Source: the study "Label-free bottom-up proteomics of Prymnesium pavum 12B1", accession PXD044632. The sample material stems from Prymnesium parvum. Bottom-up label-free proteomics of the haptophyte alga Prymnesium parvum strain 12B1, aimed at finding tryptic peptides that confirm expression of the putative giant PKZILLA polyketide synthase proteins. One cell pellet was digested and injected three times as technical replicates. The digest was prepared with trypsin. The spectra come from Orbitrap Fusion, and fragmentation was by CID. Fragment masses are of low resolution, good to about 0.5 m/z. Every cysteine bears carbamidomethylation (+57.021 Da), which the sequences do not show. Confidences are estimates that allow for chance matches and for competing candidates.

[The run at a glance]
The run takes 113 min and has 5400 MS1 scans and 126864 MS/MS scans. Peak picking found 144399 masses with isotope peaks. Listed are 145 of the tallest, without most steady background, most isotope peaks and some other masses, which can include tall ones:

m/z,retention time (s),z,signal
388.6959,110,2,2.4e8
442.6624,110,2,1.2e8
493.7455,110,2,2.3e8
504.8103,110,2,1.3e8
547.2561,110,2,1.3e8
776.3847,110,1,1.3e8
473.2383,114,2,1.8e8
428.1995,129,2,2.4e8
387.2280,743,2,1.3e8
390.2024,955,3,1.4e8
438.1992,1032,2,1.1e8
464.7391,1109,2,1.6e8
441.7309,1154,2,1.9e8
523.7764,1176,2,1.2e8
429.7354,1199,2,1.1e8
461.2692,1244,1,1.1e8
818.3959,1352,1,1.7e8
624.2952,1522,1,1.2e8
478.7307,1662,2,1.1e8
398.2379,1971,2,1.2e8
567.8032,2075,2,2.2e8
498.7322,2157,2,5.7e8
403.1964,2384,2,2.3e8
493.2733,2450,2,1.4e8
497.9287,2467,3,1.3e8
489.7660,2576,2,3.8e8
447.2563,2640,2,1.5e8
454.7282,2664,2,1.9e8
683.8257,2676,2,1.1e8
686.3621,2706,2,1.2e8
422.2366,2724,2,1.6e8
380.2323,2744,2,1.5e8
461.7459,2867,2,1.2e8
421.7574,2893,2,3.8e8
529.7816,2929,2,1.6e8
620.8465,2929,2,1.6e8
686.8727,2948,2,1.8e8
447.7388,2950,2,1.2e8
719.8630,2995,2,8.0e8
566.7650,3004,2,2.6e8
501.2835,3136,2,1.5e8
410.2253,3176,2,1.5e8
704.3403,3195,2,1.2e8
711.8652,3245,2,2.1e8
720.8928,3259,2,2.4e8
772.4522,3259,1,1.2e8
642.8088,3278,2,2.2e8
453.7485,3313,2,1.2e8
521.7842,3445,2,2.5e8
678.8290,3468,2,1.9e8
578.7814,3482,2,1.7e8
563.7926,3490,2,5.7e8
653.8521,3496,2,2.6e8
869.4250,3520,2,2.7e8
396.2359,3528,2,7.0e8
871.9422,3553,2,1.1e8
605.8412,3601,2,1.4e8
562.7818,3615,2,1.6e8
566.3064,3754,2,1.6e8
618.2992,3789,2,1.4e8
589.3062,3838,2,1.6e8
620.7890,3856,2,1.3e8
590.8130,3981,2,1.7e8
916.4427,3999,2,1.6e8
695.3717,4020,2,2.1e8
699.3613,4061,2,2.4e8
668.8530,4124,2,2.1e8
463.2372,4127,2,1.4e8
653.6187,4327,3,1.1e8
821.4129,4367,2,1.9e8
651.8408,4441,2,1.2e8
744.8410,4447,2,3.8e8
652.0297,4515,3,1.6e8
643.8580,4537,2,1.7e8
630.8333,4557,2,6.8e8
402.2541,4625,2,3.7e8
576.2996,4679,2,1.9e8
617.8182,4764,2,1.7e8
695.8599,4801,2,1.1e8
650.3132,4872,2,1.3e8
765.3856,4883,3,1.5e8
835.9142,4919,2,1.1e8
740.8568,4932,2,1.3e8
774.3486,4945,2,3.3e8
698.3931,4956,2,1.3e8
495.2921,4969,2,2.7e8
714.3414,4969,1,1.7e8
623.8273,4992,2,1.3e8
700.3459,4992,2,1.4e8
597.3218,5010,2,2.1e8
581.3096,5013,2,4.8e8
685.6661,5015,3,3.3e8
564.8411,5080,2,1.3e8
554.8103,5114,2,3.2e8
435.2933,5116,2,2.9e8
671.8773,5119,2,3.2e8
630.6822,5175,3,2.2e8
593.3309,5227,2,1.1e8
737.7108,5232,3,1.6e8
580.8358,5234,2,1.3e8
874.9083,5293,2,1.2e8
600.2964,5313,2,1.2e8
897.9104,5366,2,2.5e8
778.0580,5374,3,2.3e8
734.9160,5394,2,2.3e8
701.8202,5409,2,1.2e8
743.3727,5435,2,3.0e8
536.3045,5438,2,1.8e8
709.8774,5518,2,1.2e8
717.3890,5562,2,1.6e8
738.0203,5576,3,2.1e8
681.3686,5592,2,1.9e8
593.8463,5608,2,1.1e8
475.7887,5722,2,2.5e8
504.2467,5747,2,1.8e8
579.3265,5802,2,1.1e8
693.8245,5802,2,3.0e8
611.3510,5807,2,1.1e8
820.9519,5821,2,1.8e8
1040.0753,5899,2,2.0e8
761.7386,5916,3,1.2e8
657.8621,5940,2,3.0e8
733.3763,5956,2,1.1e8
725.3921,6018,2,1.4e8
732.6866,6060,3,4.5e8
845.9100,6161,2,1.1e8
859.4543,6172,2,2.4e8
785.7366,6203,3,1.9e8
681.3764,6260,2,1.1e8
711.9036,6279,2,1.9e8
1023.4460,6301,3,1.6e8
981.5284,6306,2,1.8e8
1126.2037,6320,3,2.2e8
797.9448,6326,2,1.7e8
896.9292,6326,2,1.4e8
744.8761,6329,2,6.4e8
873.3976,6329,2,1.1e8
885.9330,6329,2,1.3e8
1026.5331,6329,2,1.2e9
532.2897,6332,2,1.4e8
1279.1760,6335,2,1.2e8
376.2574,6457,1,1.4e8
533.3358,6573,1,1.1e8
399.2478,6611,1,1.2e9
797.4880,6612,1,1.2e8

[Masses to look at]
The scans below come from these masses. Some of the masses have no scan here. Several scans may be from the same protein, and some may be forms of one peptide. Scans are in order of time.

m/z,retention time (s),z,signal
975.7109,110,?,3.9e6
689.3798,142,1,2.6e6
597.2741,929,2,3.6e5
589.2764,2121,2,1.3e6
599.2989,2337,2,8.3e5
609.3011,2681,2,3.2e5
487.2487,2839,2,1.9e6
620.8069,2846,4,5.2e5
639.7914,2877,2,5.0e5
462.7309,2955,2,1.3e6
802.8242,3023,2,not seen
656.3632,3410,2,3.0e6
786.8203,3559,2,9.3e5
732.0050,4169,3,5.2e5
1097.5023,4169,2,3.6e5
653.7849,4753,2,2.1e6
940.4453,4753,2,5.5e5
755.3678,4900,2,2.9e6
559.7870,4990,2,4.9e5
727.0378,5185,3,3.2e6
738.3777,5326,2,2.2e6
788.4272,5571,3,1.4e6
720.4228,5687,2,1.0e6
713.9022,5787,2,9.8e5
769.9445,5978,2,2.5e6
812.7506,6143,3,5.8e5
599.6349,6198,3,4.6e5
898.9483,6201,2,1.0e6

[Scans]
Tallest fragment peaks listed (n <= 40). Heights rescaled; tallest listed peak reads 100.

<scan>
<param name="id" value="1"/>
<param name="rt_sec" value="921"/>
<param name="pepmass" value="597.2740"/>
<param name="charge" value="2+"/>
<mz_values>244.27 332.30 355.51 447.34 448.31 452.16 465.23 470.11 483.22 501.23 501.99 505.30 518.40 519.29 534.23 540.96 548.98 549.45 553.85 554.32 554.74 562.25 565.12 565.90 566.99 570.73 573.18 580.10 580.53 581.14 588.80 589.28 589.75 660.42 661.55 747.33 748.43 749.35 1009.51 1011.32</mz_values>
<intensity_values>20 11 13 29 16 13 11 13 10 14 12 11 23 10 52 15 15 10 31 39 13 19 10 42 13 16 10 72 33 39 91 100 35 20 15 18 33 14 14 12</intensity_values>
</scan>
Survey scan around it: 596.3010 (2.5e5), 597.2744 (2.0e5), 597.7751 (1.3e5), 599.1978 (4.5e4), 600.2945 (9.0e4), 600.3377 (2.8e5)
Proposed peptide: SPDM(ox)SAAAGAATK
Chance of being right: 99%
Next best: none in contention
Protein: LOV domain-containing protein (AB1Y20_009768, A0AB34K2J2)
Peak annotations:
m/z 447.34: y5
m/z 518.40: y6
m/z 589.28: y7
m/z 660.42: y8
m/z 1009.51: y11
m/z 505.30: y11^2
m/z 553.85: y12^2
m/z 534.23: b5
m/z 747.33: b8
m/z 519.29: y6 13C

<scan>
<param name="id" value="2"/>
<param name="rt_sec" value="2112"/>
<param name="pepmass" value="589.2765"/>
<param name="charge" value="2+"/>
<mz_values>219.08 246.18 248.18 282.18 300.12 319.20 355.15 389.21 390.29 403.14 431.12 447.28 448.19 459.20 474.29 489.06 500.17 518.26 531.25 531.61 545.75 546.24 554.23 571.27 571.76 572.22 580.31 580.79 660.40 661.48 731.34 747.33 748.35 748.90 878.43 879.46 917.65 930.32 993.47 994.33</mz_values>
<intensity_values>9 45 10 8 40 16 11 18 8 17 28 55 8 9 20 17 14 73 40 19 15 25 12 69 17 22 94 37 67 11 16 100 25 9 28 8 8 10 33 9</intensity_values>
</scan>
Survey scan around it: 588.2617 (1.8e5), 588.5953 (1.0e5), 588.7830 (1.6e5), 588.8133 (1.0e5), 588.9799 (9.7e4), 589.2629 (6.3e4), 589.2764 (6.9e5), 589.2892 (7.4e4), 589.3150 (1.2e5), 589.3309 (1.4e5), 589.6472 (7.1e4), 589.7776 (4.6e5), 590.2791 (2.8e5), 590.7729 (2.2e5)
Compared with scan 1, the neutral mass is about 15.99 Da lighter. Recurring here: scan 1's y5, y6 and y8. Shifted by that mass, divided by the ion's charge: that scan's b8 to 731.34, y11 to 993.47, y12^2 to 546.24.
Proposed peptide: SPDMSAAAGAATK
Chance of being right: 99%
Next best: none in contention
Protein: LOV domain-containing protein (AB1Y20_009768, A0AB34K2J2)
Peak annotations:
m/z 248.18: y2
m/z 319.20: y3
m/z 390.29: y4
m/z 447.28: y5
m/z 518.26: y6
m/z 660.40: y8
m/z 747.33: y9
m/z 878.43: y10
m/z 993.47: y11
m/z 546.24: y12^2
m/z 300.12: b3
m/z 431.12: b4
m/z 731.34: b8
m/z 930.32: b11
m/z 282.18: b3-H2O
m/z 500.17: b5-H2O
m/z 571.27: b6-H2O
m/z 403.14: a4
m/z 580.31: parent-H2O^2
m/z 448.19: y5 13C
m/z 661.48: y8 13C
m/z 748.35: y9 13C
m/z 879.46: y10 13C
m/z 994.33: y11 13C

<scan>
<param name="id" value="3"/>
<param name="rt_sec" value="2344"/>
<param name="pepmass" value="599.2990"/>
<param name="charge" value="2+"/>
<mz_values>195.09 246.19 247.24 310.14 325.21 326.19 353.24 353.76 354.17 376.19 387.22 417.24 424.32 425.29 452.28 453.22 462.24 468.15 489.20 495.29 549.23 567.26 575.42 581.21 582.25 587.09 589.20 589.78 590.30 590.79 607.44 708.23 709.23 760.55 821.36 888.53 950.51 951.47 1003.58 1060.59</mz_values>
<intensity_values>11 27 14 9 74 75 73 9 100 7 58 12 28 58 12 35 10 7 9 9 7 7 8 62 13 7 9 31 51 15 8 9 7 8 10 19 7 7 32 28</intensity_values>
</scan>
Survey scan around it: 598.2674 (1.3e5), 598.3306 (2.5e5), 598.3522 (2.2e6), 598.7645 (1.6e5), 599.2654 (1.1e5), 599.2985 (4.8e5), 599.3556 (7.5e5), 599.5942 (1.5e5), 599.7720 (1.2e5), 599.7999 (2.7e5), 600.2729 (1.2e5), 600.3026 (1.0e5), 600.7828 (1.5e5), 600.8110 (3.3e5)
Proposed peptide: HGDGANALSSLR
Chance of being right: 90%
Next best: none in contention
Protein: LOV domain-containing protein (AB1Y20_009768, A0AB34K2J2)
Peak annotations:
m/z 462.24: y4
m/z 575.42: y5
m/z 760.55: y7
m/z 888.53: y9
m/z 1003.58: y10
m/z 1060.59: y11
m/z 195.09: b2
m/z 310.14: b3
m/z 590.30: parent-H2O^2

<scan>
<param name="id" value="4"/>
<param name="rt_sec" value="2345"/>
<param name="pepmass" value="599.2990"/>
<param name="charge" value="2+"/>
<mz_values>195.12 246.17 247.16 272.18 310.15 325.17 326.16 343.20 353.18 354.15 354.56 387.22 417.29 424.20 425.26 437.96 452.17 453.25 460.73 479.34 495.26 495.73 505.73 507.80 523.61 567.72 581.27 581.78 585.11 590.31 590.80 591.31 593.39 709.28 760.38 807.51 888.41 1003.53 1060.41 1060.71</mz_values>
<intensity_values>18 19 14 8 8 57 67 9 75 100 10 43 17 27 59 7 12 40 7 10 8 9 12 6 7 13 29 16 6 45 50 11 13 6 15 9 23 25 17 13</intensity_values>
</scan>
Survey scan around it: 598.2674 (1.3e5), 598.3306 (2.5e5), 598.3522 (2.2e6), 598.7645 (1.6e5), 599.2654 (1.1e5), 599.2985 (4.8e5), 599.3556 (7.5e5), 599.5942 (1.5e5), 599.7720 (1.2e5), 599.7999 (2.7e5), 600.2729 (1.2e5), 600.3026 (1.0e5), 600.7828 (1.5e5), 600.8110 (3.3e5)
The same precursor as scan 3 and at about the same time. Shared peaks include scan 3's b2, b3, y7, y9, y10 and y11.
Proposed peptide: HGDGANALSSLR
Chance of being right: 90%
Next best: none in contention
Protein: LOV domain-containing protein (AB1Y20_009768, A0AB34K2J2)
Peak annotations:
m/z 760.38: y7
m/z 888.41: y9
m/z 1003.53: y10
m/z 1060.41: y11
m/z 195.12: b2
m/z 310.15: b3
m/z 437.96: b5
m/z 590.31: parent-H2O^2

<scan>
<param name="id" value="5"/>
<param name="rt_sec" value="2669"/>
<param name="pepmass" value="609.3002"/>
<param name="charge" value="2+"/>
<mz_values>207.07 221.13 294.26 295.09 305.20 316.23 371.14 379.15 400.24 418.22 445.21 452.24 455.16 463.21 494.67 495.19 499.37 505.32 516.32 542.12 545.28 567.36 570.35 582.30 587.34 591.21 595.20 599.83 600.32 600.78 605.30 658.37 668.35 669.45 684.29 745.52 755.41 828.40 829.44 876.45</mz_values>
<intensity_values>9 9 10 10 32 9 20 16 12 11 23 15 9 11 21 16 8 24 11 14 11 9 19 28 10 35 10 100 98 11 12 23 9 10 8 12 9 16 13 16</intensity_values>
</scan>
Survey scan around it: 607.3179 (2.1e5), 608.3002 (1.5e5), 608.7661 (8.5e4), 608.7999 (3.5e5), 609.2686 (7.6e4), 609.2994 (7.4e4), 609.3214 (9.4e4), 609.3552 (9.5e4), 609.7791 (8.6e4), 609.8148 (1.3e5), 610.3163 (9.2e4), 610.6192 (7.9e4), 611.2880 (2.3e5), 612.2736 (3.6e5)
Proposed peptide: QPDMSAAAGAAVK via the M+1 peak
Chance of being right: 99%
Next best: none in contention
Protein: LOV domain-containing protein (AB1Y20_009768, A0AB34K2J2)
Peak annotations:
m/z 445.21: y5
m/z 516.32: y6
m/z 587.34: y7
m/z 294.26: y7^2
m/z 658.37: y8
m/z 745.52: y9
m/z 876.45: y10
m/z 570.35: y7-NH3
m/z 455.16: b4-NH3
m/z 542.12: b5-NH3
m/z 684.29: b7-NH3
m/z 599.83: parent-H2O^2

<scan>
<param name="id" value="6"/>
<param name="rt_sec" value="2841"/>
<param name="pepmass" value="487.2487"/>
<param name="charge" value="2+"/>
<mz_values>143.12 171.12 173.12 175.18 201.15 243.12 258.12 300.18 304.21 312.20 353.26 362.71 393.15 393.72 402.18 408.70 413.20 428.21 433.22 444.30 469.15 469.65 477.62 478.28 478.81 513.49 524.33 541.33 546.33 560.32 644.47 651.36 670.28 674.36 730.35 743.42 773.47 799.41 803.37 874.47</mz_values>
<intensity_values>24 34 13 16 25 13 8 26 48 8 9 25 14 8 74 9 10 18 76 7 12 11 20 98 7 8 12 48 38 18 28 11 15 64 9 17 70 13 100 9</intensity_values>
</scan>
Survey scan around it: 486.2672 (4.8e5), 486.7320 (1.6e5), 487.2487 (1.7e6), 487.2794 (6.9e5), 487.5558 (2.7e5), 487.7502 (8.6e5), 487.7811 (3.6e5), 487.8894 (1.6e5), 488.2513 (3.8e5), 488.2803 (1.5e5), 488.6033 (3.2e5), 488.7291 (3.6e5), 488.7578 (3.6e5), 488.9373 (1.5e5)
Proposed peptide: GIEQLEER
Chance of being right: 99%
Next best: none in contention
Protein: LOV domain-containing protein (AB1Y20_009768, A0AB34K2J2)
Peak annotations:
m/z 175.18: y1
m/z 304.21: y2
m/z 433.22: y3
m/z 546.33: y4
m/z 674.36: y5
m/z 803.37: y6
m/z 402.18: y6^2
m/z 171.12: b2
m/z 300.18: b3
m/z 428.21: b4
m/z 541.33: b5
m/z 670.28: b6
m/z 799.41: b7
m/z 524.33: b5-NH3
m/z 143.12: a2
m/z 478.28: parent-H2O^2

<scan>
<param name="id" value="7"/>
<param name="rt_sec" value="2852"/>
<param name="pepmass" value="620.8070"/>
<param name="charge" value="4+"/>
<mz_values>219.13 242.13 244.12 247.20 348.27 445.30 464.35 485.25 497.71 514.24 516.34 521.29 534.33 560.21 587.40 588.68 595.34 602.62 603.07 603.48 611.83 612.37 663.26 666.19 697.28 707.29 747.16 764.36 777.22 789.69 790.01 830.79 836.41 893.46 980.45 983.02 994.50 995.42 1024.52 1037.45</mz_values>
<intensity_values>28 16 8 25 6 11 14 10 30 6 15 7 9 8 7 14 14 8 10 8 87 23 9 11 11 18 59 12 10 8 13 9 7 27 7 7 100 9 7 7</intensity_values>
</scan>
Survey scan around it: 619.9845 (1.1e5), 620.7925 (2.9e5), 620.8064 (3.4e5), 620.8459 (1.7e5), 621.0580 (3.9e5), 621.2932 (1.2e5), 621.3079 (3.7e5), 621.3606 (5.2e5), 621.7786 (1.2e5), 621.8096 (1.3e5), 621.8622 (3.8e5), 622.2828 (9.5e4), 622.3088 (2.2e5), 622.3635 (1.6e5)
Proposed peptide: IQDQPDQKPGREPDMSAAAGAAVK
Chance of being right: 90%
Next best: none in contention
Protein: LOV domain-containing protein (AB1Y20_009768, A0AB34K2J2)
Peak annotations:
m/z 445.30: y5
m/z 516.34: y6
m/z 587.40: y7
m/z 764.36: y16^2
m/z 595.34: y18^3
m/z 666.19: y20^3
m/z 747.16: y22^3
m/z 790.01: y23^3
m/z 242.13: b2
m/z 485.25: b4
m/z 697.28: b6
m/z 497.71: b13^3
m/z 983.02: b18^2

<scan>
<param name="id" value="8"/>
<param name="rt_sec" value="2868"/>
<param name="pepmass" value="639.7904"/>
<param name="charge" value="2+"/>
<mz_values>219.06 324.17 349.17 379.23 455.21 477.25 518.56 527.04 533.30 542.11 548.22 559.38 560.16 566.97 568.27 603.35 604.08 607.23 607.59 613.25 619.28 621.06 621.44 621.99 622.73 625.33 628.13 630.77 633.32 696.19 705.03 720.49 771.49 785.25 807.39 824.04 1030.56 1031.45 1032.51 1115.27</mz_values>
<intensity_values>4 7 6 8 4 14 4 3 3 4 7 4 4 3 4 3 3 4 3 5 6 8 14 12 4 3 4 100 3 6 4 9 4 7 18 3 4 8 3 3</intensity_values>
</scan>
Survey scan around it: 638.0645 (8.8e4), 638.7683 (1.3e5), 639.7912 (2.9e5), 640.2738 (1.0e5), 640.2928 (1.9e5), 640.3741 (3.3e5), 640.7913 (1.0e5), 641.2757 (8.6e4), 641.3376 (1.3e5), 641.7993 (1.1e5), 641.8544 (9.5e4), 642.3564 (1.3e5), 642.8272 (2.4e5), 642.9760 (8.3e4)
Proposed peptide: QPDMSTAAGAAMK
Chance of being right: 99%
Next best: none in contention
Protein: LOV domain-containing protein (AB1Y20_009768, A0AB34K2J2)
Peak annotations:
m/z 349.17: y3
m/z 477.25: y5
m/z 548.22: y6
m/z 619.28: y7
m/z 720.49: y8
m/z 807.39: y9
m/z 324.17: b3-NH3
m/z 455.21: b4-NH3
m/z 542.11: b5-NH3
m/z 785.25: b8-NH3
m/z 630.77: parent-H2O^2

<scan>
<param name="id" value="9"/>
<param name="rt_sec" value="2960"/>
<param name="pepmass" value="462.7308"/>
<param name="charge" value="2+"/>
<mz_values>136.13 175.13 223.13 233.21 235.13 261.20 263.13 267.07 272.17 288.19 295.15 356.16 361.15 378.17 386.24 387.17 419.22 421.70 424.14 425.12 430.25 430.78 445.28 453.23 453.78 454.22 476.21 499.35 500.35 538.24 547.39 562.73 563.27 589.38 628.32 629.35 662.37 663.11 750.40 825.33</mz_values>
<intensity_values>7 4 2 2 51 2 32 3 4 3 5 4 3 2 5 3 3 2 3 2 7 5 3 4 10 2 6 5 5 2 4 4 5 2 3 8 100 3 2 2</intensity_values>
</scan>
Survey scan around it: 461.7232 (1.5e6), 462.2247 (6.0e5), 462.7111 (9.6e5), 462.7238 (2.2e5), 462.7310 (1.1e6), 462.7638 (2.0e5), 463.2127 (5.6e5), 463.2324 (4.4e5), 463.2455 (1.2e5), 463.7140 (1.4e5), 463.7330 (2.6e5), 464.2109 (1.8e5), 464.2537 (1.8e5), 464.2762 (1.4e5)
Proposed peptide: YVDQMLR
Chance of being right: 99%
Next best: none in contention
Protein: LOV domain-containing protein (AB1Y20_009768, A0AB34K2J2)
Peak annotations:
m/z 175.13: y1
m/z 288.19: y2
m/z 419.22: y3
m/z 547.39: y4
m/z 662.37: y5
m/z 263.13: b2
m/z 378.17: b3
m/z 750.40: b6
m/z 235.13: a2
m/z 453.78: parent-H2O^2

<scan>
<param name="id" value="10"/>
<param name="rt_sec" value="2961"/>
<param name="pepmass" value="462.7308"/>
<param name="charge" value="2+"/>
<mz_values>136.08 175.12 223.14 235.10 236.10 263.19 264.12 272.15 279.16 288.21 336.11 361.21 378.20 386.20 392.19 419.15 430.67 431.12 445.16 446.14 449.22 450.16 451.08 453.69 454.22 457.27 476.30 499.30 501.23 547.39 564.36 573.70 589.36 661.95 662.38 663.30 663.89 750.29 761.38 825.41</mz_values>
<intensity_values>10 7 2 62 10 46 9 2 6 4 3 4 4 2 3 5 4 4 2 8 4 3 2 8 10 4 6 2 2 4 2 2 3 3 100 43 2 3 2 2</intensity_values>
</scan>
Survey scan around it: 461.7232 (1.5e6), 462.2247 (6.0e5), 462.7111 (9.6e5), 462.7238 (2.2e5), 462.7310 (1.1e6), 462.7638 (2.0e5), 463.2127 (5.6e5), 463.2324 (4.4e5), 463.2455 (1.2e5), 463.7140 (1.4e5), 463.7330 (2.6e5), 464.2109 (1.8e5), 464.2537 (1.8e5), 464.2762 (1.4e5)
Same precursor as scan 9 and at about the same time. Shared peaks include that scan's b2, b3, b6, y1, y2, y3, y4 and y5.
Proposed peptide: YVDQMLR
Chance of being right: 99%
Next best: none in contention
Protein: LOV domain-containing protein (AB1Y20_009768, A0AB34K2J2)
Peak annotations:
m/z 175.12: y1
m/z 288.21: y2
m/z 419.15: y3
m/z 547.39: y4
m/z 662.38: y5
m/z 263.19: b2
m/z 378.20: b3
m/z 750.29: b6
m/z 235.10: a2
m/z 453.69: parent-H2O^2
m/z 663.30: y5 13C

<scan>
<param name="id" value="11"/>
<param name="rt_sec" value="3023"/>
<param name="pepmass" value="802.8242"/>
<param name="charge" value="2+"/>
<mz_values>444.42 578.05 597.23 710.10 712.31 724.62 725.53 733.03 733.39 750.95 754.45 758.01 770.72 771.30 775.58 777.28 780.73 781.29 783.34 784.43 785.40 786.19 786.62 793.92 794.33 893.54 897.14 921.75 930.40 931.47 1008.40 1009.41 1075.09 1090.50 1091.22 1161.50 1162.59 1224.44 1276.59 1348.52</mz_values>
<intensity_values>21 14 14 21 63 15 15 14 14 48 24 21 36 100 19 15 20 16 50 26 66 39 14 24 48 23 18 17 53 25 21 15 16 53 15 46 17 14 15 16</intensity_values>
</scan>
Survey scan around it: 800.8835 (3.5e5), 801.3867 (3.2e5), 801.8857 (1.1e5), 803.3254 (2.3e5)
Proposed peptide: VSAADACFADQM(ox)M(ox)R
Chance of being right: 99%
Next best: none in contention
Protein: LOV domain-containing protein (AB1Y20_009768, A0AB34K2J2)
Peak annotations:
m/z 597.23: y4
m/z 712.31: y5
m/z 783.34: y6
m/z 930.40: y7
m/z 1090.50: y8
m/z 1161.50: y9
m/z 1276.59: y10
m/z 710.10: y12^2
m/z 893.54: b9
m/z 1008.40: b10
m/z 793.92: parent-H2O^2
m/z 784.43: y6 13C
m/z 931.47: y7 13C
m/z 1009.41: b10 13C
m/z 1162.59: y9 13C

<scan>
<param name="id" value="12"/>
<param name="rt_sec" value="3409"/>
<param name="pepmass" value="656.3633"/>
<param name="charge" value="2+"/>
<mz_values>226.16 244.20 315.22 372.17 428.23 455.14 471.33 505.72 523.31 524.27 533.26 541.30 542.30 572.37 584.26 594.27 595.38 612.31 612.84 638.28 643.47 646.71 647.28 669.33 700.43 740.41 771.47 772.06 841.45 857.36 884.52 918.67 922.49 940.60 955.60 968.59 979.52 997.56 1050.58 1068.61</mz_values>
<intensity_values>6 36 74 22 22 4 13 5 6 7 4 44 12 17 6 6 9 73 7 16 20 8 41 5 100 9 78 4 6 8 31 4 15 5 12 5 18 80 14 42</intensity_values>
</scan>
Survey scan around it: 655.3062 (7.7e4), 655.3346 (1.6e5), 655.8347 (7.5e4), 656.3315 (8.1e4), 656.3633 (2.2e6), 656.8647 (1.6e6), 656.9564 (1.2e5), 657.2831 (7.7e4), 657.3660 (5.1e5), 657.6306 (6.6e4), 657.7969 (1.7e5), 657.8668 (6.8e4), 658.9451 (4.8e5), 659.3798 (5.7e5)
Proposed peptide: LDQALAGATVGAPK
Chance of being right: 99%
Next best: none in contention
Protein: LOV domain-containing protein (AB1Y20_009768, A0AB34K2J2)
Peak annotations:
m/z 244.20: y2
m/z 315.22: y3
m/z 372.17: y4
m/z 471.33: y5
m/z 572.37: y6
m/z 643.47: y7
m/z 700.43: y8
m/z 771.47: y9
m/z 884.52: y10
m/z 955.60: y11
m/z 428.23: b4
m/z 541.30: b5
m/z 612.31: b6
m/z 669.33: b7
m/z 740.41: b8
m/z 841.45: b9
m/z 940.60: b10
m/z 997.56: b11
m/z 1068.61: b12
m/z 226.16: y2-H2O
m/z 523.31: b5-H2O
m/z 524.27: b5-NH3
m/z 594.27: b6-H2O
m/z 595.38: b6-NH3
m/z 922.49: b10-H2O
m/z 979.52: b11-H2O
m/z 1050.58: b12-H2O
m/z 584.26: a6
m/z 647.28: parent-H2O^2
m/z 542.30: b5 13C

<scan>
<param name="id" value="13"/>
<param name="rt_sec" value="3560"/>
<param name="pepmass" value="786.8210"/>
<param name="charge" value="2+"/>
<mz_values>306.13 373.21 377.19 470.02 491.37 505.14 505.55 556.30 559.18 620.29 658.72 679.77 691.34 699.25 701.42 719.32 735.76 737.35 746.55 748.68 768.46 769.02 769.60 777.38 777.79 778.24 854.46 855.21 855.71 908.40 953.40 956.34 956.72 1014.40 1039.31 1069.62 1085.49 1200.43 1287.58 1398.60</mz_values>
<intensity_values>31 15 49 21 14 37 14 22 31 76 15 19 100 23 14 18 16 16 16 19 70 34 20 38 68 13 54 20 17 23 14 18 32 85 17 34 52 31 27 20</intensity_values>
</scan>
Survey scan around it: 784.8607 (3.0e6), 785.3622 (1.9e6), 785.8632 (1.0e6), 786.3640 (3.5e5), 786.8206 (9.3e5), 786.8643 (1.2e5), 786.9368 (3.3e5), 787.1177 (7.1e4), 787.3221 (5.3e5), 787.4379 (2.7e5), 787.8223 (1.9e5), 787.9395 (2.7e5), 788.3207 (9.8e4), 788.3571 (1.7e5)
Proposed peptide: VDASDACYADQAMR
Chance of being right: 99%
Next best: none in contention
Protein: LOV domain-containing protein (AB1Y20_009768, A0AB34K2J2)
Peak annotations:
m/z 306.13: y2
m/z 377.19: y3
m/z 505.14: y4
m/z 620.29: y5
m/z 691.34: y6
m/z 854.46: y7
m/z 1014.40: y8
m/z 1085.49: y9
m/z 1200.43: y10
m/z 1287.58: y11
m/z 679.77: y12^2
m/z 737.35: y13^2
m/z 373.21: b4
m/z 559.18: b6
m/z 719.32: b7
m/z 953.40: b9
m/z 1398.60: b13
m/z 777.79: parent-H2O^2

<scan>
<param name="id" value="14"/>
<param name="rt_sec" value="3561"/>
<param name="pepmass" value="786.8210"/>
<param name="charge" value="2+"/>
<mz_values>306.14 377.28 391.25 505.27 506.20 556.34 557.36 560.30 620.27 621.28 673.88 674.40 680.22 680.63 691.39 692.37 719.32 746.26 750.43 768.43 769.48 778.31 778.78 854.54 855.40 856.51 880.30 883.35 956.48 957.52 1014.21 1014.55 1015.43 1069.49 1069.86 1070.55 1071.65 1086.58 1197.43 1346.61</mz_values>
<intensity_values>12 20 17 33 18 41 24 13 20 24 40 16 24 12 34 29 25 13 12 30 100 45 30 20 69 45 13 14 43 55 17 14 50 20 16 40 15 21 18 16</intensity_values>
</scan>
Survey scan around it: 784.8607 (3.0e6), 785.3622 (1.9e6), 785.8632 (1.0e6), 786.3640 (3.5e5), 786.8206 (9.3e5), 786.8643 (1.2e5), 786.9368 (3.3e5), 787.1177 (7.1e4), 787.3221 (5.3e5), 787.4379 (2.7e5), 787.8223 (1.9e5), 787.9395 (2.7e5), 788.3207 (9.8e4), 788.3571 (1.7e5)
The same precursor as scan 13 and at about the same time. The peaks in common include scan 13's b7, y2, y3, y4, y5, y6, y7 and y8.
Proposed peptide: VDASDACYADQAMR
Chance of being right: 99%
Next best: none in contention
Protein: LOV domain-containing protein (AB1Y20_009768, A0AB34K2J2)
Peak annotations:
m/z 306.14: y2
m/z 377.28: y3
m/z 505.27: y4
m/z 620.27: y5
m/z 691.39: y6
m/z 854.54: y7
m/z 1014.55: y8
m/z 719.32: b7
m/z 674.40: y6-NH3
m/z 778.31: parent-H2O^2
m/z 778.78: parent-NH3^2

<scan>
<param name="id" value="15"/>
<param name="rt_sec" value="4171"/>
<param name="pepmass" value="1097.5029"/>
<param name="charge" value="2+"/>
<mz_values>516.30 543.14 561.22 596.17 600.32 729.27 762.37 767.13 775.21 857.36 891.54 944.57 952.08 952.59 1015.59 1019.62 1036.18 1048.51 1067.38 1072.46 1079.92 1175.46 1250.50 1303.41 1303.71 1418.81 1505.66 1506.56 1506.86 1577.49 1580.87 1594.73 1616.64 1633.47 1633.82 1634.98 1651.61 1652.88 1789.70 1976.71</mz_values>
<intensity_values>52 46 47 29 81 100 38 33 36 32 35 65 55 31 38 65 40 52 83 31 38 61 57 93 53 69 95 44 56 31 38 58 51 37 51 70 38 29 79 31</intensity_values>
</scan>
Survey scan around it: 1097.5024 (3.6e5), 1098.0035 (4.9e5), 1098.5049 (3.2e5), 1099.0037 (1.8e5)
Proposed peptide: YQIGVQSDGACASQEGPALDK
Chance of being right: 99%
Next best: none in contention
Protein: LOV domain-containing protein (AB1Y20_009768, A0AB34K2J2)
Peak annotations:
m/z 600.32: y6
m/z 729.27: y7
m/z 857.36: y8
m/z 944.57: y9
m/z 1015.59: y10
m/z 1175.46: y11
m/z 1303.41: y13
m/z 1418.81: y14
m/z 1505.66: y15
m/z 1633.82: y16
m/z 1789.70: y18
m/z 952.08: y19^2
m/z 561.22: b5
m/z 891.54: b8
m/z 1019.62: b10
m/z 1250.50: b12
m/z 1594.73: b15
m/z 1651.61: b16
m/z 543.14: y5 or b5-H2O
m/z 1506.56: y15 13C

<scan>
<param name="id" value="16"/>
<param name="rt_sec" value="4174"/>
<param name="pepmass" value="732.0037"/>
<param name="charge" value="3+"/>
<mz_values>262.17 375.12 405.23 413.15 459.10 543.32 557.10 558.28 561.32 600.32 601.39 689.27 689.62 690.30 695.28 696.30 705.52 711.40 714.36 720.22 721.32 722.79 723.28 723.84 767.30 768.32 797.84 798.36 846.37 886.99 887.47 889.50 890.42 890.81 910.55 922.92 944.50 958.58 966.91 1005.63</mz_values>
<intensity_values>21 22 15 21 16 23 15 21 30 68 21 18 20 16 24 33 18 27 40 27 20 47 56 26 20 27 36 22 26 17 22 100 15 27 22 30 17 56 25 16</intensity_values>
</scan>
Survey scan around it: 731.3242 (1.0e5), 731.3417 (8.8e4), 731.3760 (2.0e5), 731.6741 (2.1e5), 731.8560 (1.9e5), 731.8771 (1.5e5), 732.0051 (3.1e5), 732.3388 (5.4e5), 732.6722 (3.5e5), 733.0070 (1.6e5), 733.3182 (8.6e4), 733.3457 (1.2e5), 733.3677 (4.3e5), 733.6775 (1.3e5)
Same neutral mass as scan 15, in a different charge state and at about the same time. Shared peaks include that scan's b5, y6 and y9.
Proposed peptide: YQIGVQSDGACASQEGPALDK
Chance of being right: 90%
Next best: none in contention
Protein: LOV domain-containing protein (AB1Y20_009768, A0AB34K2J2)
Peak annotations:
m/z 262.17: y2
m/z 375.12: y3
m/z 543.32: y5
m/z 600.32: y6
m/z 944.50: y9
m/z 405.23: b3
m/z 561.32: b5
m/z 689.27: b6
m/z 797.84: b15^2
m/z 910.55: b18^2
m/z 966.91: b19^2
m/z 711.40: y7-H2O
m/z 601.39: y6 13C

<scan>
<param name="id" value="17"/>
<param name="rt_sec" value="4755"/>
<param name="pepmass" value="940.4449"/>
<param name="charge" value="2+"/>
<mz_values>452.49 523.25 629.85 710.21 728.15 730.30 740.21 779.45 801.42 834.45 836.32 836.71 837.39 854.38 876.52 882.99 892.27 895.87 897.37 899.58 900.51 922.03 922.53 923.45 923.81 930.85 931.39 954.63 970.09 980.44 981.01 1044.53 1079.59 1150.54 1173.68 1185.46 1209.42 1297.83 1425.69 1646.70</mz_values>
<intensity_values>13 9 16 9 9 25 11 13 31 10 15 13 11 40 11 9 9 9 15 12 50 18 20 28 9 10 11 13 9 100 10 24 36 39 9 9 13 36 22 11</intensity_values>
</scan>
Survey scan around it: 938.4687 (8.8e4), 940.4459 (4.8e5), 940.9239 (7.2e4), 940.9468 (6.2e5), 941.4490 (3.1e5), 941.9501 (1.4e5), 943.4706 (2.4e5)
Proposed peptide: GDPNAGAFAVGSGANAAFASK
Chance of being right: 99%
Next best: none in contention
Protein: LOV domain-containing protein (AB1Y20_009768, A0AB34K2J2)
Peak annotations:
m/z 452.49: y4
m/z 523.25: y5
m/z 779.45: y8
m/z 836.32: y9
m/z 923.45: y10
m/z 980.44: y11
m/z 1079.59: y12
m/z 1150.54: y13
m/z 1297.83: y14
m/z 1425.69: y16
m/z 854.38: y19^2
m/z 730.30: b8
m/z 801.42: b9
m/z 900.51: b10
m/z 1044.53: b12
m/z 1646.70: b19
m/z 931.39: parent-H2O^2

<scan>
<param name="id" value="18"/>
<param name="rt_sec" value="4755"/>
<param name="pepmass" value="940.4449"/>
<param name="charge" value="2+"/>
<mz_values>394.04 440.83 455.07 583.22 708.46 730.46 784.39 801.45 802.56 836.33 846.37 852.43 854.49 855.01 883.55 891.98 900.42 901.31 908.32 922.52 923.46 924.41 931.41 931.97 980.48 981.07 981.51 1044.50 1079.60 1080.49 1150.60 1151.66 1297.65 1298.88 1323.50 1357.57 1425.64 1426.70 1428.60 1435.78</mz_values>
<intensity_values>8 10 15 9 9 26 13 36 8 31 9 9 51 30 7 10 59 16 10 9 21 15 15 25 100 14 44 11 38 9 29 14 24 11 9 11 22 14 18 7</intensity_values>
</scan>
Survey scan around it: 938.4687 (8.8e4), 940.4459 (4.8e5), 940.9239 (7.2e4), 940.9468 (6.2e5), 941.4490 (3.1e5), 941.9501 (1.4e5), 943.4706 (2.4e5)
Same precursor as scan 17 and at about the same time. Shared peaks include scan 17's y9, y10, y11, y12, y13, y14, y16 and y19^2.
Proposed peptide: GDPNAGAFAVGSGANAAFASK
Chance of being right: 99%
Next best: none in contention
Protein: LOV domain-containing protein (AB1Y20_009768, A0AB34K2J2)
Peak annotations:
m/z 708.46: y7
m/z 836.33: y9
m/z 923.46: y10
m/z 980.48: y11
m/z 1079.60: y12
m/z 1150.60: y13
m/z 1297.65: y14
m/z 1425.64: y16
m/z 854.49: y19^2
m/z 455.07: b5
m/z 583.22: b7
m/z 730.46: b8
m/z 801.45: b9
m/z 900.42: b10
m/z 1044.50: b12
m/z 1357.57: b16
m/z 1428.60: b17
m/z 784.39: b9-NH3
m/z 883.55: b10-NH3
m/z 931.41: parent-H2O^2
m/z 802.56: b9 13C
m/z 901.31: b10 13C
m/z 924.41: y10 13C
m/z 1080.49: y12 13C
m/z 1151.66: y13 13C
m/z 1426.70: y16 13C

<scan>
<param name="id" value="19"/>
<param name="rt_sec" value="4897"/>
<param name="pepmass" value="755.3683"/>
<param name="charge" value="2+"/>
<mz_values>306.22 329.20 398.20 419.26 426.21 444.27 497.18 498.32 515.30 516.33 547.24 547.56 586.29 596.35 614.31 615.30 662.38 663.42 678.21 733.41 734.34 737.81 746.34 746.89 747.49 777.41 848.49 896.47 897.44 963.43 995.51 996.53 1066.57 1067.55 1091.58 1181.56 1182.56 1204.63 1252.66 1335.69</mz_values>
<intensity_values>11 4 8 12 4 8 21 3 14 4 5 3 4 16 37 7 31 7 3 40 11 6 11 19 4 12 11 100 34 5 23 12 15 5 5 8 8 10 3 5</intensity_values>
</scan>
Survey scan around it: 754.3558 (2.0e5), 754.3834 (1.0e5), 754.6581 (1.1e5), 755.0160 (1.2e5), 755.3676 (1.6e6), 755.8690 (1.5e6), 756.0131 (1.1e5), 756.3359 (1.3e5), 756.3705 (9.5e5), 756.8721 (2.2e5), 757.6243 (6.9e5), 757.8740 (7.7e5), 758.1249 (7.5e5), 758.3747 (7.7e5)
Proposed peptide: VSAADAVYADQIMR
Chance of being right: 99%
Next best: none in contention
Protein: LOV domain-containing protein (AB1Y20_009768, A0AB34K2J2)
Peak annotations:
m/z 306.22: y2
m/z 419.26: y3
m/z 547.24: y4
m/z 662.38: y5
m/z 733.41: y6
m/z 896.47: y7
m/z 995.51: y8
m/z 1066.57: y9
m/z 1181.56: y10
m/z 1252.66: y11
m/z 329.20: b4
m/z 444.27: b5
m/z 515.30: b6
m/z 614.31: b7
m/z 777.41: b8
m/z 848.49: b9
m/z 963.43: b10
m/z 1091.58: b11
m/z 1204.63: b12
m/z 1335.69: b13
m/z 426.21: b5-H2O
m/z 497.18: b6-H2O
m/z 596.35: b7-H2O
m/z 586.29: a7
m/z 746.34: parent-H2O^2
m/z 516.33: b6 13C
m/z 615.30: b7 13C
m/z 663.42: y5 13C
m/z 734.34: y6 13C
m/z 897.44: y7 13C
m/z 996.53: y8 13C
m/z 1067.55: y9 13C

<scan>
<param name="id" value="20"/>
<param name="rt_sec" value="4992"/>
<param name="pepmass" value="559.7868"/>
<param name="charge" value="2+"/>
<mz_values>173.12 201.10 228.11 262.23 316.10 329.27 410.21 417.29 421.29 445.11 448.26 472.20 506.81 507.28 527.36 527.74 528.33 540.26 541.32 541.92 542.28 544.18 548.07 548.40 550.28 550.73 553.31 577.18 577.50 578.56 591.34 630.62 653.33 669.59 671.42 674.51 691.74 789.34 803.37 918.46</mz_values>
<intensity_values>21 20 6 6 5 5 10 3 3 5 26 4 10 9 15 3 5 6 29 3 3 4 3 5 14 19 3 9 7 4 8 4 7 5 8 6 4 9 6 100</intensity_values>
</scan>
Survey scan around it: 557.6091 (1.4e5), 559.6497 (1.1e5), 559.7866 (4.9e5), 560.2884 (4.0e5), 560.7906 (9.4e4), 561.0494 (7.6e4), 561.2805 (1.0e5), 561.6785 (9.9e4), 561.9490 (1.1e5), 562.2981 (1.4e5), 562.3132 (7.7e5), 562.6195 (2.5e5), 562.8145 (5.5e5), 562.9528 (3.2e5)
Proposed peptide: TVDELIWDK
Chance of being right: 99%
Next best: none in contention
Protein: LOV domain-containing protein (AB1Y20_009768, A0AB34K2J2)
Peak annotations:
m/z 262.23: y2
m/z 448.26: y3
m/z 674.51: y5
m/z 803.37: y6
m/z 918.46: y7
m/z 201.10: b2
m/z 316.10: b3
m/z 445.11: b4
m/z 671.42: b6
m/z 540.26: b5-H2O
m/z 653.33: b6-H2O
m/z 173.12: a2
m/z 417.29: a4
m/z 550.73: parent-H2O^2

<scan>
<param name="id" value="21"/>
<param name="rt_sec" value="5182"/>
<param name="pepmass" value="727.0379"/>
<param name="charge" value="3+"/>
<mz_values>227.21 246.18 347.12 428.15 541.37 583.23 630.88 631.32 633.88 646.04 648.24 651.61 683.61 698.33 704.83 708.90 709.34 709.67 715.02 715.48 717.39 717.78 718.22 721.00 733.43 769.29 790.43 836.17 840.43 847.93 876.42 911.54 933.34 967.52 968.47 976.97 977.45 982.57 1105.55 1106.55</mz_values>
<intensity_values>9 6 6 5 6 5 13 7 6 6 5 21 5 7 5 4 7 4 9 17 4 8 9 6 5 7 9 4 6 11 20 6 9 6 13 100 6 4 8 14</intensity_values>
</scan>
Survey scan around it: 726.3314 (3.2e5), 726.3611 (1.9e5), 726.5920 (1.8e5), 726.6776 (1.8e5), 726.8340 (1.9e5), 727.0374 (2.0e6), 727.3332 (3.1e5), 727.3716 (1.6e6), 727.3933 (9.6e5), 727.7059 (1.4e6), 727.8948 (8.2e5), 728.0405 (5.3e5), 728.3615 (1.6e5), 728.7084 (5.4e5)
Proposed peptide: LLSNGDNGLVDGLAAAHSVEAR
Chance of being right: 99%
Next best: none in contention
Protein: LOV domain-containing protein (AB1Y20_009768, A0AB34K2J2)
Peak annotations:
m/z 246.18: y2
m/z 698.33: y6
m/z 769.29: y7
m/z 840.43: y8
m/z 911.54: y9
m/z 704.83: y14^2
m/z 733.43: y15^2
m/z 790.43: y16^2
m/z 847.93: y17^2
m/z 876.42: y18^2
m/z 933.34: y19^2
m/z 976.97: y20^2
m/z 651.61: y20^3
m/z 227.21: b2
m/z 428.15: b4
m/z 967.52: b20^2
m/z 583.23: b6-NH3

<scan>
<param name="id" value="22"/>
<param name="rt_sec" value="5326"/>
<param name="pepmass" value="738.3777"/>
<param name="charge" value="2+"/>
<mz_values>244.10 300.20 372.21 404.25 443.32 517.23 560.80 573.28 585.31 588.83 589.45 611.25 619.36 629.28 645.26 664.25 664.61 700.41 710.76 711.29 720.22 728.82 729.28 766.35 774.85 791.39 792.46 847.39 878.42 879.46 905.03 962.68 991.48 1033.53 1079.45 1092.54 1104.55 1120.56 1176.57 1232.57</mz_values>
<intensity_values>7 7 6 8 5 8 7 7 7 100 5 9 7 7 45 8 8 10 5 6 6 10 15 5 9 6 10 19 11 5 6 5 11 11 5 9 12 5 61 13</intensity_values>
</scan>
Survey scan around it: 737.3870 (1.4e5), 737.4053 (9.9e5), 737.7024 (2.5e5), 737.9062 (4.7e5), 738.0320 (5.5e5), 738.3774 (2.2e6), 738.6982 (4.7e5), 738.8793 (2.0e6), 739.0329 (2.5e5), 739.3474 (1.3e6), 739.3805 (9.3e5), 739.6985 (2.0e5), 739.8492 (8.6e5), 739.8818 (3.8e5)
Proposed peptide: SVLPTMFDAAAQPK
Chance of being right: 99%
Next best: none in contention
Protein: LOV domain-containing protein (AB1Y20_009768, A0AB34K2J2)
Peak annotations:
m/z 244.10: y2
m/z 372.21: y3
m/z 443.32: y4
m/z 585.31: y6
m/z 700.41: y7
m/z 847.39: y8
m/z 1079.45: y10
m/z 1176.57: y11
m/z 588.83: y11^2
m/z 645.26: y12^2
m/z 300.20: b3
m/z 629.28: b6
m/z 1033.53: b10
m/z 1104.55: b11
m/z 1232.57: b12
m/z 611.25: b6-H2O
m/z 729.28: parent-H2O^2

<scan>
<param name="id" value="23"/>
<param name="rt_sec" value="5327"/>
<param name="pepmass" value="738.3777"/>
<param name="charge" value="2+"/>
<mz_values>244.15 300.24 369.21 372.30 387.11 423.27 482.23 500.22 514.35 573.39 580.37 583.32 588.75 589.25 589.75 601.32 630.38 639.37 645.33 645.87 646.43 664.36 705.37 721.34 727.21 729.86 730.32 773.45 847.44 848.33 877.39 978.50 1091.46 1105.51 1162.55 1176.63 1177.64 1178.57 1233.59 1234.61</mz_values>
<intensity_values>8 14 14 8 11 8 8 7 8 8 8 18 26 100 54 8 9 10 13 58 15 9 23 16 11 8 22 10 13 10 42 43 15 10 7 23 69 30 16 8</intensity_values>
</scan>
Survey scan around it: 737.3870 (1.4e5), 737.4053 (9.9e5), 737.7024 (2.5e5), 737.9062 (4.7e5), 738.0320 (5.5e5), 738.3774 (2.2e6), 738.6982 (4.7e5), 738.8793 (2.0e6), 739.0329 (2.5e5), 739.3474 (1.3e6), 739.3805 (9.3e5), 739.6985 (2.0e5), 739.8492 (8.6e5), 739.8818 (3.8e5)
The same precursor as scan 22 and at about the same time. Recurring here: that scan's b3, y2, y3, y8, y11, y11^2 and y12^2.
Proposed peptide: SVLPTMFDAAAQPK
Chance of being right: 99%
Next best: none in contention
Protein: LOV domain-containing protein (AB1Y20_009768, A0AB34K2J2)
Peak annotations:
m/z 244.15: y2
m/z 372.30: y3
m/z 514.35: y5
m/z 847.44: y8
m/z 978.50: y9
m/z 1176.63: y11
m/z 589.25: y11^2
m/z 645.33: y12^2
m/z 300.24: b3
m/z 369.21: a4
m/z 601.32: a6

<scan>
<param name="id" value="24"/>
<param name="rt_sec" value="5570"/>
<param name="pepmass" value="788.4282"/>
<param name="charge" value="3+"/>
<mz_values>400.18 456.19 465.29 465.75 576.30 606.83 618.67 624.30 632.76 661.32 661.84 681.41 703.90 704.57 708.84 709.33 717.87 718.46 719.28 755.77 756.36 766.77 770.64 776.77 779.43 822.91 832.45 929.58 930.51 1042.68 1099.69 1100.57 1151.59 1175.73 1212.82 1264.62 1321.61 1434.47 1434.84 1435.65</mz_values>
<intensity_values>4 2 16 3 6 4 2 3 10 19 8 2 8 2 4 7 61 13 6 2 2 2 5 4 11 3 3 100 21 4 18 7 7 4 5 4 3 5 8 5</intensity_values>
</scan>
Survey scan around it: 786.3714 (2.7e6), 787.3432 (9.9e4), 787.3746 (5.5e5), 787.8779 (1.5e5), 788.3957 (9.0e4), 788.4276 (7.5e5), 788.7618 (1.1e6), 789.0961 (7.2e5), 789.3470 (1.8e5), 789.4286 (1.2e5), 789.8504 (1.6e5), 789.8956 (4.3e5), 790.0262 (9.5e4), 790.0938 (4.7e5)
Proposed peptide: DVANPSPDKNIIGIPLTQTELK
Chance of being right: 90%
Next best: none in contention
Protein: LOV domain-containing protein (AB1Y20_009768, A0AB34K2J2)
Peak annotations:
m/z 832.45: y7
m/z 929.58: y8
m/z 465.29: y8^2
m/z 1042.68: y9
m/z 1099.69: y10
m/z 1212.82: y11
m/z 606.83: y11^2
m/z 400.18: b4
m/z 681.41: b7
m/z 1151.59: b11
m/z 576.30: b11^2
m/z 1264.62: b12
m/z 632.76: b12^2
m/z 1321.61: b13
m/z 661.32: b13^2
m/z 1434.84: b14
m/z 717.87: b14^2
m/z 822.91: b16^2
m/z 779.43: b8-NH3
m/z 930.51: y8 13C
m/z 1100.57: y10 13C
m/z 1435.65: b14 13C

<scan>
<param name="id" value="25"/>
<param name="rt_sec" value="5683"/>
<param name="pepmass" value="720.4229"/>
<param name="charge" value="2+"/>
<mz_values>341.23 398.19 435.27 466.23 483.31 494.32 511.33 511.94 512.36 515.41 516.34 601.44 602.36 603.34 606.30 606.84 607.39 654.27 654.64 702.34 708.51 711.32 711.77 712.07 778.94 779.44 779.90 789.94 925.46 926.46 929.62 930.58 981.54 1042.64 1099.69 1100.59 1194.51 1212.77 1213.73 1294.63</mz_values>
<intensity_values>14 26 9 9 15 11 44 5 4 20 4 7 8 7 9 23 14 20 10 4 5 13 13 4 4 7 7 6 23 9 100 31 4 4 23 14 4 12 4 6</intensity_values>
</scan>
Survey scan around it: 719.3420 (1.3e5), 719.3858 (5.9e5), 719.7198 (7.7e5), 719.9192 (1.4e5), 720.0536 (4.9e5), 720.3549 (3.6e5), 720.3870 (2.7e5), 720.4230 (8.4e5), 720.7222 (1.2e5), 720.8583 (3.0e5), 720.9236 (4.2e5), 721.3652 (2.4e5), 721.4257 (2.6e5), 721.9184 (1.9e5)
Against scan 24, this peptide measures about 923.43 Da lighter. The peaks in common include scan 24's y8, y9, y10, y11 and y11^2. Moved by the same mass: that scan's b12 to 341.23 (b3 here), b13 to 398.19 (b4 here), b14 to 511.33 (b5 here).
Proposed peptide: NIIGIPLTQTELK
Chance of being right: 90%
Next best: none in contention
Protein: LOV domain-containing protein (AB1Y20_009768, A0AB34K2J2)
Peak annotations:
m/z 929.62: y8
m/z 1042.64: y9
m/z 1099.69: y10
m/z 1212.77: y11
m/z 606.84: y11^2
m/z 341.23: b3
m/z 398.19: b4
m/z 511.33: b5
m/z 601.44: y5-NH3
m/z 702.34: y6-NH3
m/z 654.64: y12-H2O^2
m/z 494.32: b5-NH3
m/z 483.31: a5
m/z 711.77: parent-H2O^2
m/z 930.58: y8 13C
m/z 1100.59: y10 13C
m/z 1213.73: y11 13C

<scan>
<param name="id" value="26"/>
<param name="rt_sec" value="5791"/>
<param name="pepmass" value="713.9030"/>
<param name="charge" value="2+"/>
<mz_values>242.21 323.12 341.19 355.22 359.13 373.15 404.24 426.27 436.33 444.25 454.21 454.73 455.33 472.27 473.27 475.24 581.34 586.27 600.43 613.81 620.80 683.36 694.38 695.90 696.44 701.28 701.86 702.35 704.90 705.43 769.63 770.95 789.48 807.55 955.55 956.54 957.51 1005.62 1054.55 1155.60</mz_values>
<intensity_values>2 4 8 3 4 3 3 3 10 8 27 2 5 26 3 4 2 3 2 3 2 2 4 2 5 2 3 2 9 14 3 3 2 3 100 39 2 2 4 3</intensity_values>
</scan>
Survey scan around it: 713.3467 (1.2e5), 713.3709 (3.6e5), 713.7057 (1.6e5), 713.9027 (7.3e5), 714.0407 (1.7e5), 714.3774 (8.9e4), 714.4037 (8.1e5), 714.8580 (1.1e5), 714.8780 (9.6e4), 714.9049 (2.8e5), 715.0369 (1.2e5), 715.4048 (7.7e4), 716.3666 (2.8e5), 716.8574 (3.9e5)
Proposed peptide: LSATVPAQLAAWAK
Chance of being right: 90%
Next best: none in contention
Protein: LOV domain-containing protein (AB1Y20_009768, A0AB34K2J2)
Peak annotations:
m/z 404.24: y3
m/z 475.24: y4
m/z 955.55: y9
m/z 1054.55: y10
m/z 1155.60: y11
m/z 613.81: y12^2
m/z 373.15: b4
m/z 472.27: b5
m/z 355.22: b4-H2O
m/z 454.21: b5-H2O
m/z 1005.62: b11-H2O
m/z 444.25: a5
m/z 704.90: parent-H2O^2
m/z 473.27: b5 13C
m/z 956.54: y9 13C

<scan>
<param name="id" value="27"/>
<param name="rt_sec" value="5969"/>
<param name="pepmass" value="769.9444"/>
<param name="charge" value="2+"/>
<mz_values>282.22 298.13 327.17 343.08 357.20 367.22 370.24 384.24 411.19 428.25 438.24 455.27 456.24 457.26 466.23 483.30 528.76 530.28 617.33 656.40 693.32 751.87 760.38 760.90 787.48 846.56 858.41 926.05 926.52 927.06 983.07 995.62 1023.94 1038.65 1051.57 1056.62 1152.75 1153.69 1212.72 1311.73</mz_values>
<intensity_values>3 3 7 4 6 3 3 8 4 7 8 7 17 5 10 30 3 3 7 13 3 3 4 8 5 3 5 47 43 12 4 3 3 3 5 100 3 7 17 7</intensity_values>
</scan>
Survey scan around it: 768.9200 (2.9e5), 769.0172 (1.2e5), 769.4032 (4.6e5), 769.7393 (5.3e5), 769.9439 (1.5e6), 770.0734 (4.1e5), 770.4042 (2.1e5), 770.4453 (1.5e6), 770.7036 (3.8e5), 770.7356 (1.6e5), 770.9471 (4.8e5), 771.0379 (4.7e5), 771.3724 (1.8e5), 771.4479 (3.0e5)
Proposed peptide: NIVGVPLTQLELSR
Chance of being right: 90%
Next best: none in contention
Protein: LOV domain-containing protein (AB1Y20_009768, A0AB34K2J2)
Peak annotations:
m/z 617.33: y5
m/z 846.56: y7
m/z 1056.62: y9
m/z 528.76: y9^2
m/z 1212.72: y11
m/z 1311.73: y12
m/z 656.40: y12^2
m/z 327.17: b3
m/z 384.24: b4
m/z 483.30: b5
m/z 693.32: b7
m/z 357.20: y3-H2O
m/z 1038.65: y9-H2O
m/z 367.22: b4-NH3
m/z 466.23: b5-NH3
m/z 455.27: a5
m/z 760.90: parent-H2O^2

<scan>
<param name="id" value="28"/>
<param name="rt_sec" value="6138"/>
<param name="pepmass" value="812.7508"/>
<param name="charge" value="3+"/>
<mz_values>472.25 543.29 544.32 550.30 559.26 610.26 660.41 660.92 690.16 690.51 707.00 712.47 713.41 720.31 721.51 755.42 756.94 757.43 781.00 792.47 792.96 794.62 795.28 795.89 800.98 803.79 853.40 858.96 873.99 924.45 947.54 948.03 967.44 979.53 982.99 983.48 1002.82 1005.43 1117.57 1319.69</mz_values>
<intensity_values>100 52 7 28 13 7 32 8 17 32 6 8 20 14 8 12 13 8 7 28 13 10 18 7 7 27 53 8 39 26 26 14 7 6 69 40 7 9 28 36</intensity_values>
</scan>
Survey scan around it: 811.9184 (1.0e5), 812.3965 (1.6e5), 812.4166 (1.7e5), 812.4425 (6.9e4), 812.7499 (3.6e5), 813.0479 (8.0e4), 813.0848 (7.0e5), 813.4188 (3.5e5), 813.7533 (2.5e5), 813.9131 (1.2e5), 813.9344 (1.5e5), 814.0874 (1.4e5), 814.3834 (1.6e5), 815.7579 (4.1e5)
Proposed peptide: LHGMPALPNSVPVGAAAYFAPEAR
Chance of being right: 90%
Next best: none in contention
Protein: LOV domain-containing protein (AB1Y20_009768, A0AB34K2J2)
Peak annotations:
m/z 472.25: y4
m/z 543.29: y5
m/z 690.51: y6
m/z 853.40: y7
m/z 924.45: y8
m/z 1319.69: y13
m/z 660.41: y13^2
m/z 858.96: y17^2
m/z 720.31: b7
m/z 1117.57: b11
m/z 559.26: b11^2
m/z 756.94: b16^2
m/z 792.47: b17^2
m/z 873.99: b18^2
m/z 947.54: b19^2
m/z 982.99: b20^2
m/z 712.47: b15-H2O^2
m/z 544.32: y5 13C

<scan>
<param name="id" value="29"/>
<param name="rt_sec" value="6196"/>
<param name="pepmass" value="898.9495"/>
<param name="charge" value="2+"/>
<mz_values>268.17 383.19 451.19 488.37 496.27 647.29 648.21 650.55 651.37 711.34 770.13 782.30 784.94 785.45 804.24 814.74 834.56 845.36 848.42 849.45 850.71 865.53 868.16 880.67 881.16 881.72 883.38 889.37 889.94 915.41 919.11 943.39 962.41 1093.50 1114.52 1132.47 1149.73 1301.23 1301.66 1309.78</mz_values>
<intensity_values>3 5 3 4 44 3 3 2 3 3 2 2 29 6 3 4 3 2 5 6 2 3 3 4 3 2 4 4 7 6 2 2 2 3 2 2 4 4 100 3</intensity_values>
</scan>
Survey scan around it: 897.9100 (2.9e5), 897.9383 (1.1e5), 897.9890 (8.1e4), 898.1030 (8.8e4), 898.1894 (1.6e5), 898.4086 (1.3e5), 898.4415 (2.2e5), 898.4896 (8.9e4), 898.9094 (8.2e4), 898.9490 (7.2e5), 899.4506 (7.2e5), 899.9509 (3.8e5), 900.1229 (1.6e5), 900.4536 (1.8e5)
Proposed peptide: LDPAVPEQMAAWAQAAK
Chance of being right: 90%
Next best: none in contention
Protein: LOV domain-containing protein (AB1Y20_009768, A0AB34K2J2)
Peak annotations:
m/z 488.37: y5
m/z 1301.66: y12
m/z 651.37: y12^2
m/z 784.94: y15^2
m/z 496.27: b5
m/z 1309.78: b12
m/z 889.94: parent-H2O^2

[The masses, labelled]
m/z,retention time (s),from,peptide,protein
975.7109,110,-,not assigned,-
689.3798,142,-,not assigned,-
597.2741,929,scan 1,SPDM(ox)SAAAGAATK,LOV domain-containing protein (A0AB34K2J2)
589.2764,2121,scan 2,SPDMSAAAGAATK,LOV domain-containing protein (A0AB34K2J2)
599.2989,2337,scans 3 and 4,HGDGANALSSLR,LOV domain-containing protein (A0AB34K2J2)
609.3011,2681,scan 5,QPDMSAAAGAAVK via the M+1 peak,LOV domain-containing protein (A0AB34K2J2)
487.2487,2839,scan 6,GIEQLEER,LOV domain-containing protein (A0AB34K2J2)
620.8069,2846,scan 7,IQDQPDQKPGREPDMSAAAGAAVK,LOV domain-containing protein (A0AB34K2J2)
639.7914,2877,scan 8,QPDMSTAAGAAMK,LOV domain-containing protein (A0AB34K2J2)
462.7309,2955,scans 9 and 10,YVDQMLR,LOV domain-containing protein (A0AB34K2J2)
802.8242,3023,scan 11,VSAADACFADQM(ox)M(ox)R,LOV domain-containing protein (A0AB34K2J2)
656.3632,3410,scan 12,LDQALAGATVGAPK,LOV domain-containing protein (A0AB34K2J2)
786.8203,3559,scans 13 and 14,VDASDACYADQAMR,LOV domain-containing protein (A0AB34K2J2)
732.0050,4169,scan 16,YQIGVQSDGACASQEGPALDK,LOV domain-containing protein (A0AB34K2J2)
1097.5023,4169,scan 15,YQIGVQSDGACASQEGPALDK,LOV domain-containing protein (A0AB34K2J2)
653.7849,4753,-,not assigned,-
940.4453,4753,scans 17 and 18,GDPNAGAFAVGSGANAAFASK,LOV domain-containing protein (A0AB34K2J2)
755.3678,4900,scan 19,VSAADAVYADQIMR,LOV domain-containing protein (A0AB34K2J2)
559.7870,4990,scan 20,TVDELIWDK,LOV domain-containing protein (A0AB34K2J2)
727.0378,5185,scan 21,LLSNGDNGLVDGLAAAHSVEAR,LOV domain-containing protein (A0AB34K2J2)
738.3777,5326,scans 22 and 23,SVLPTMFDAAAQPK,LOV domain-containing protein (A0AB34K2J2)
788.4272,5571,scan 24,DVANPSPDKNIIGIPLTQTELK,LOV domain-containing protein (A0AB34K2J2)
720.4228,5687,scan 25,NIIGIPLTQTELK,LOV domain-containing protein (A0AB34K2J2)
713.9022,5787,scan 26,LSATVPAQLAAWAK,LOV domain-containing protein (A0AB34K2J2)
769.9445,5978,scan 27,NIVGVPLTQLELSR,LOV domain-containing protein (A0AB34K2J2)
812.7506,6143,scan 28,LHGMPALPNSVPVGAAAYFAPEAR,LOV domain-containing protein (A0AB34K2J2)
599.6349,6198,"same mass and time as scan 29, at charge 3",LDPAVPEQMAAWAQAAK,LOV domain-containing protein (A0AB34K2J2)
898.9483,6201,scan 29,LDPAVPEQMAAWAQAAK,LOV domain-containing protein (A0AB34K2J2)

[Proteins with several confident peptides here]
- Scans 1, 2, 3, 4, 5, 6, 7, 8, 9, 10, 11, 12, 13, 14, 15, 16, 17, 18, 19, 20, 21, 22, 23, 24, 25, 26, 27, 28 and 29: 22 peptides of LOV domain-containing protein (AB1Y20_009768, A0AB34K2J2). These scans cover residues 1361-1384, 1401-1422, 1788-1809, 2009-2022, 2169-2182, 2235-2247, 2395-2407, 2475-2488, 2522-2538, 2643-2656, 2668-2675, 2709-2721, 2825-2831, 2848-2861, 3024-3047, 3198-3218, 3221-3234, 3333-3344, 3384-3392, 3570-3583 and 3621-3641 of its 3658 residues.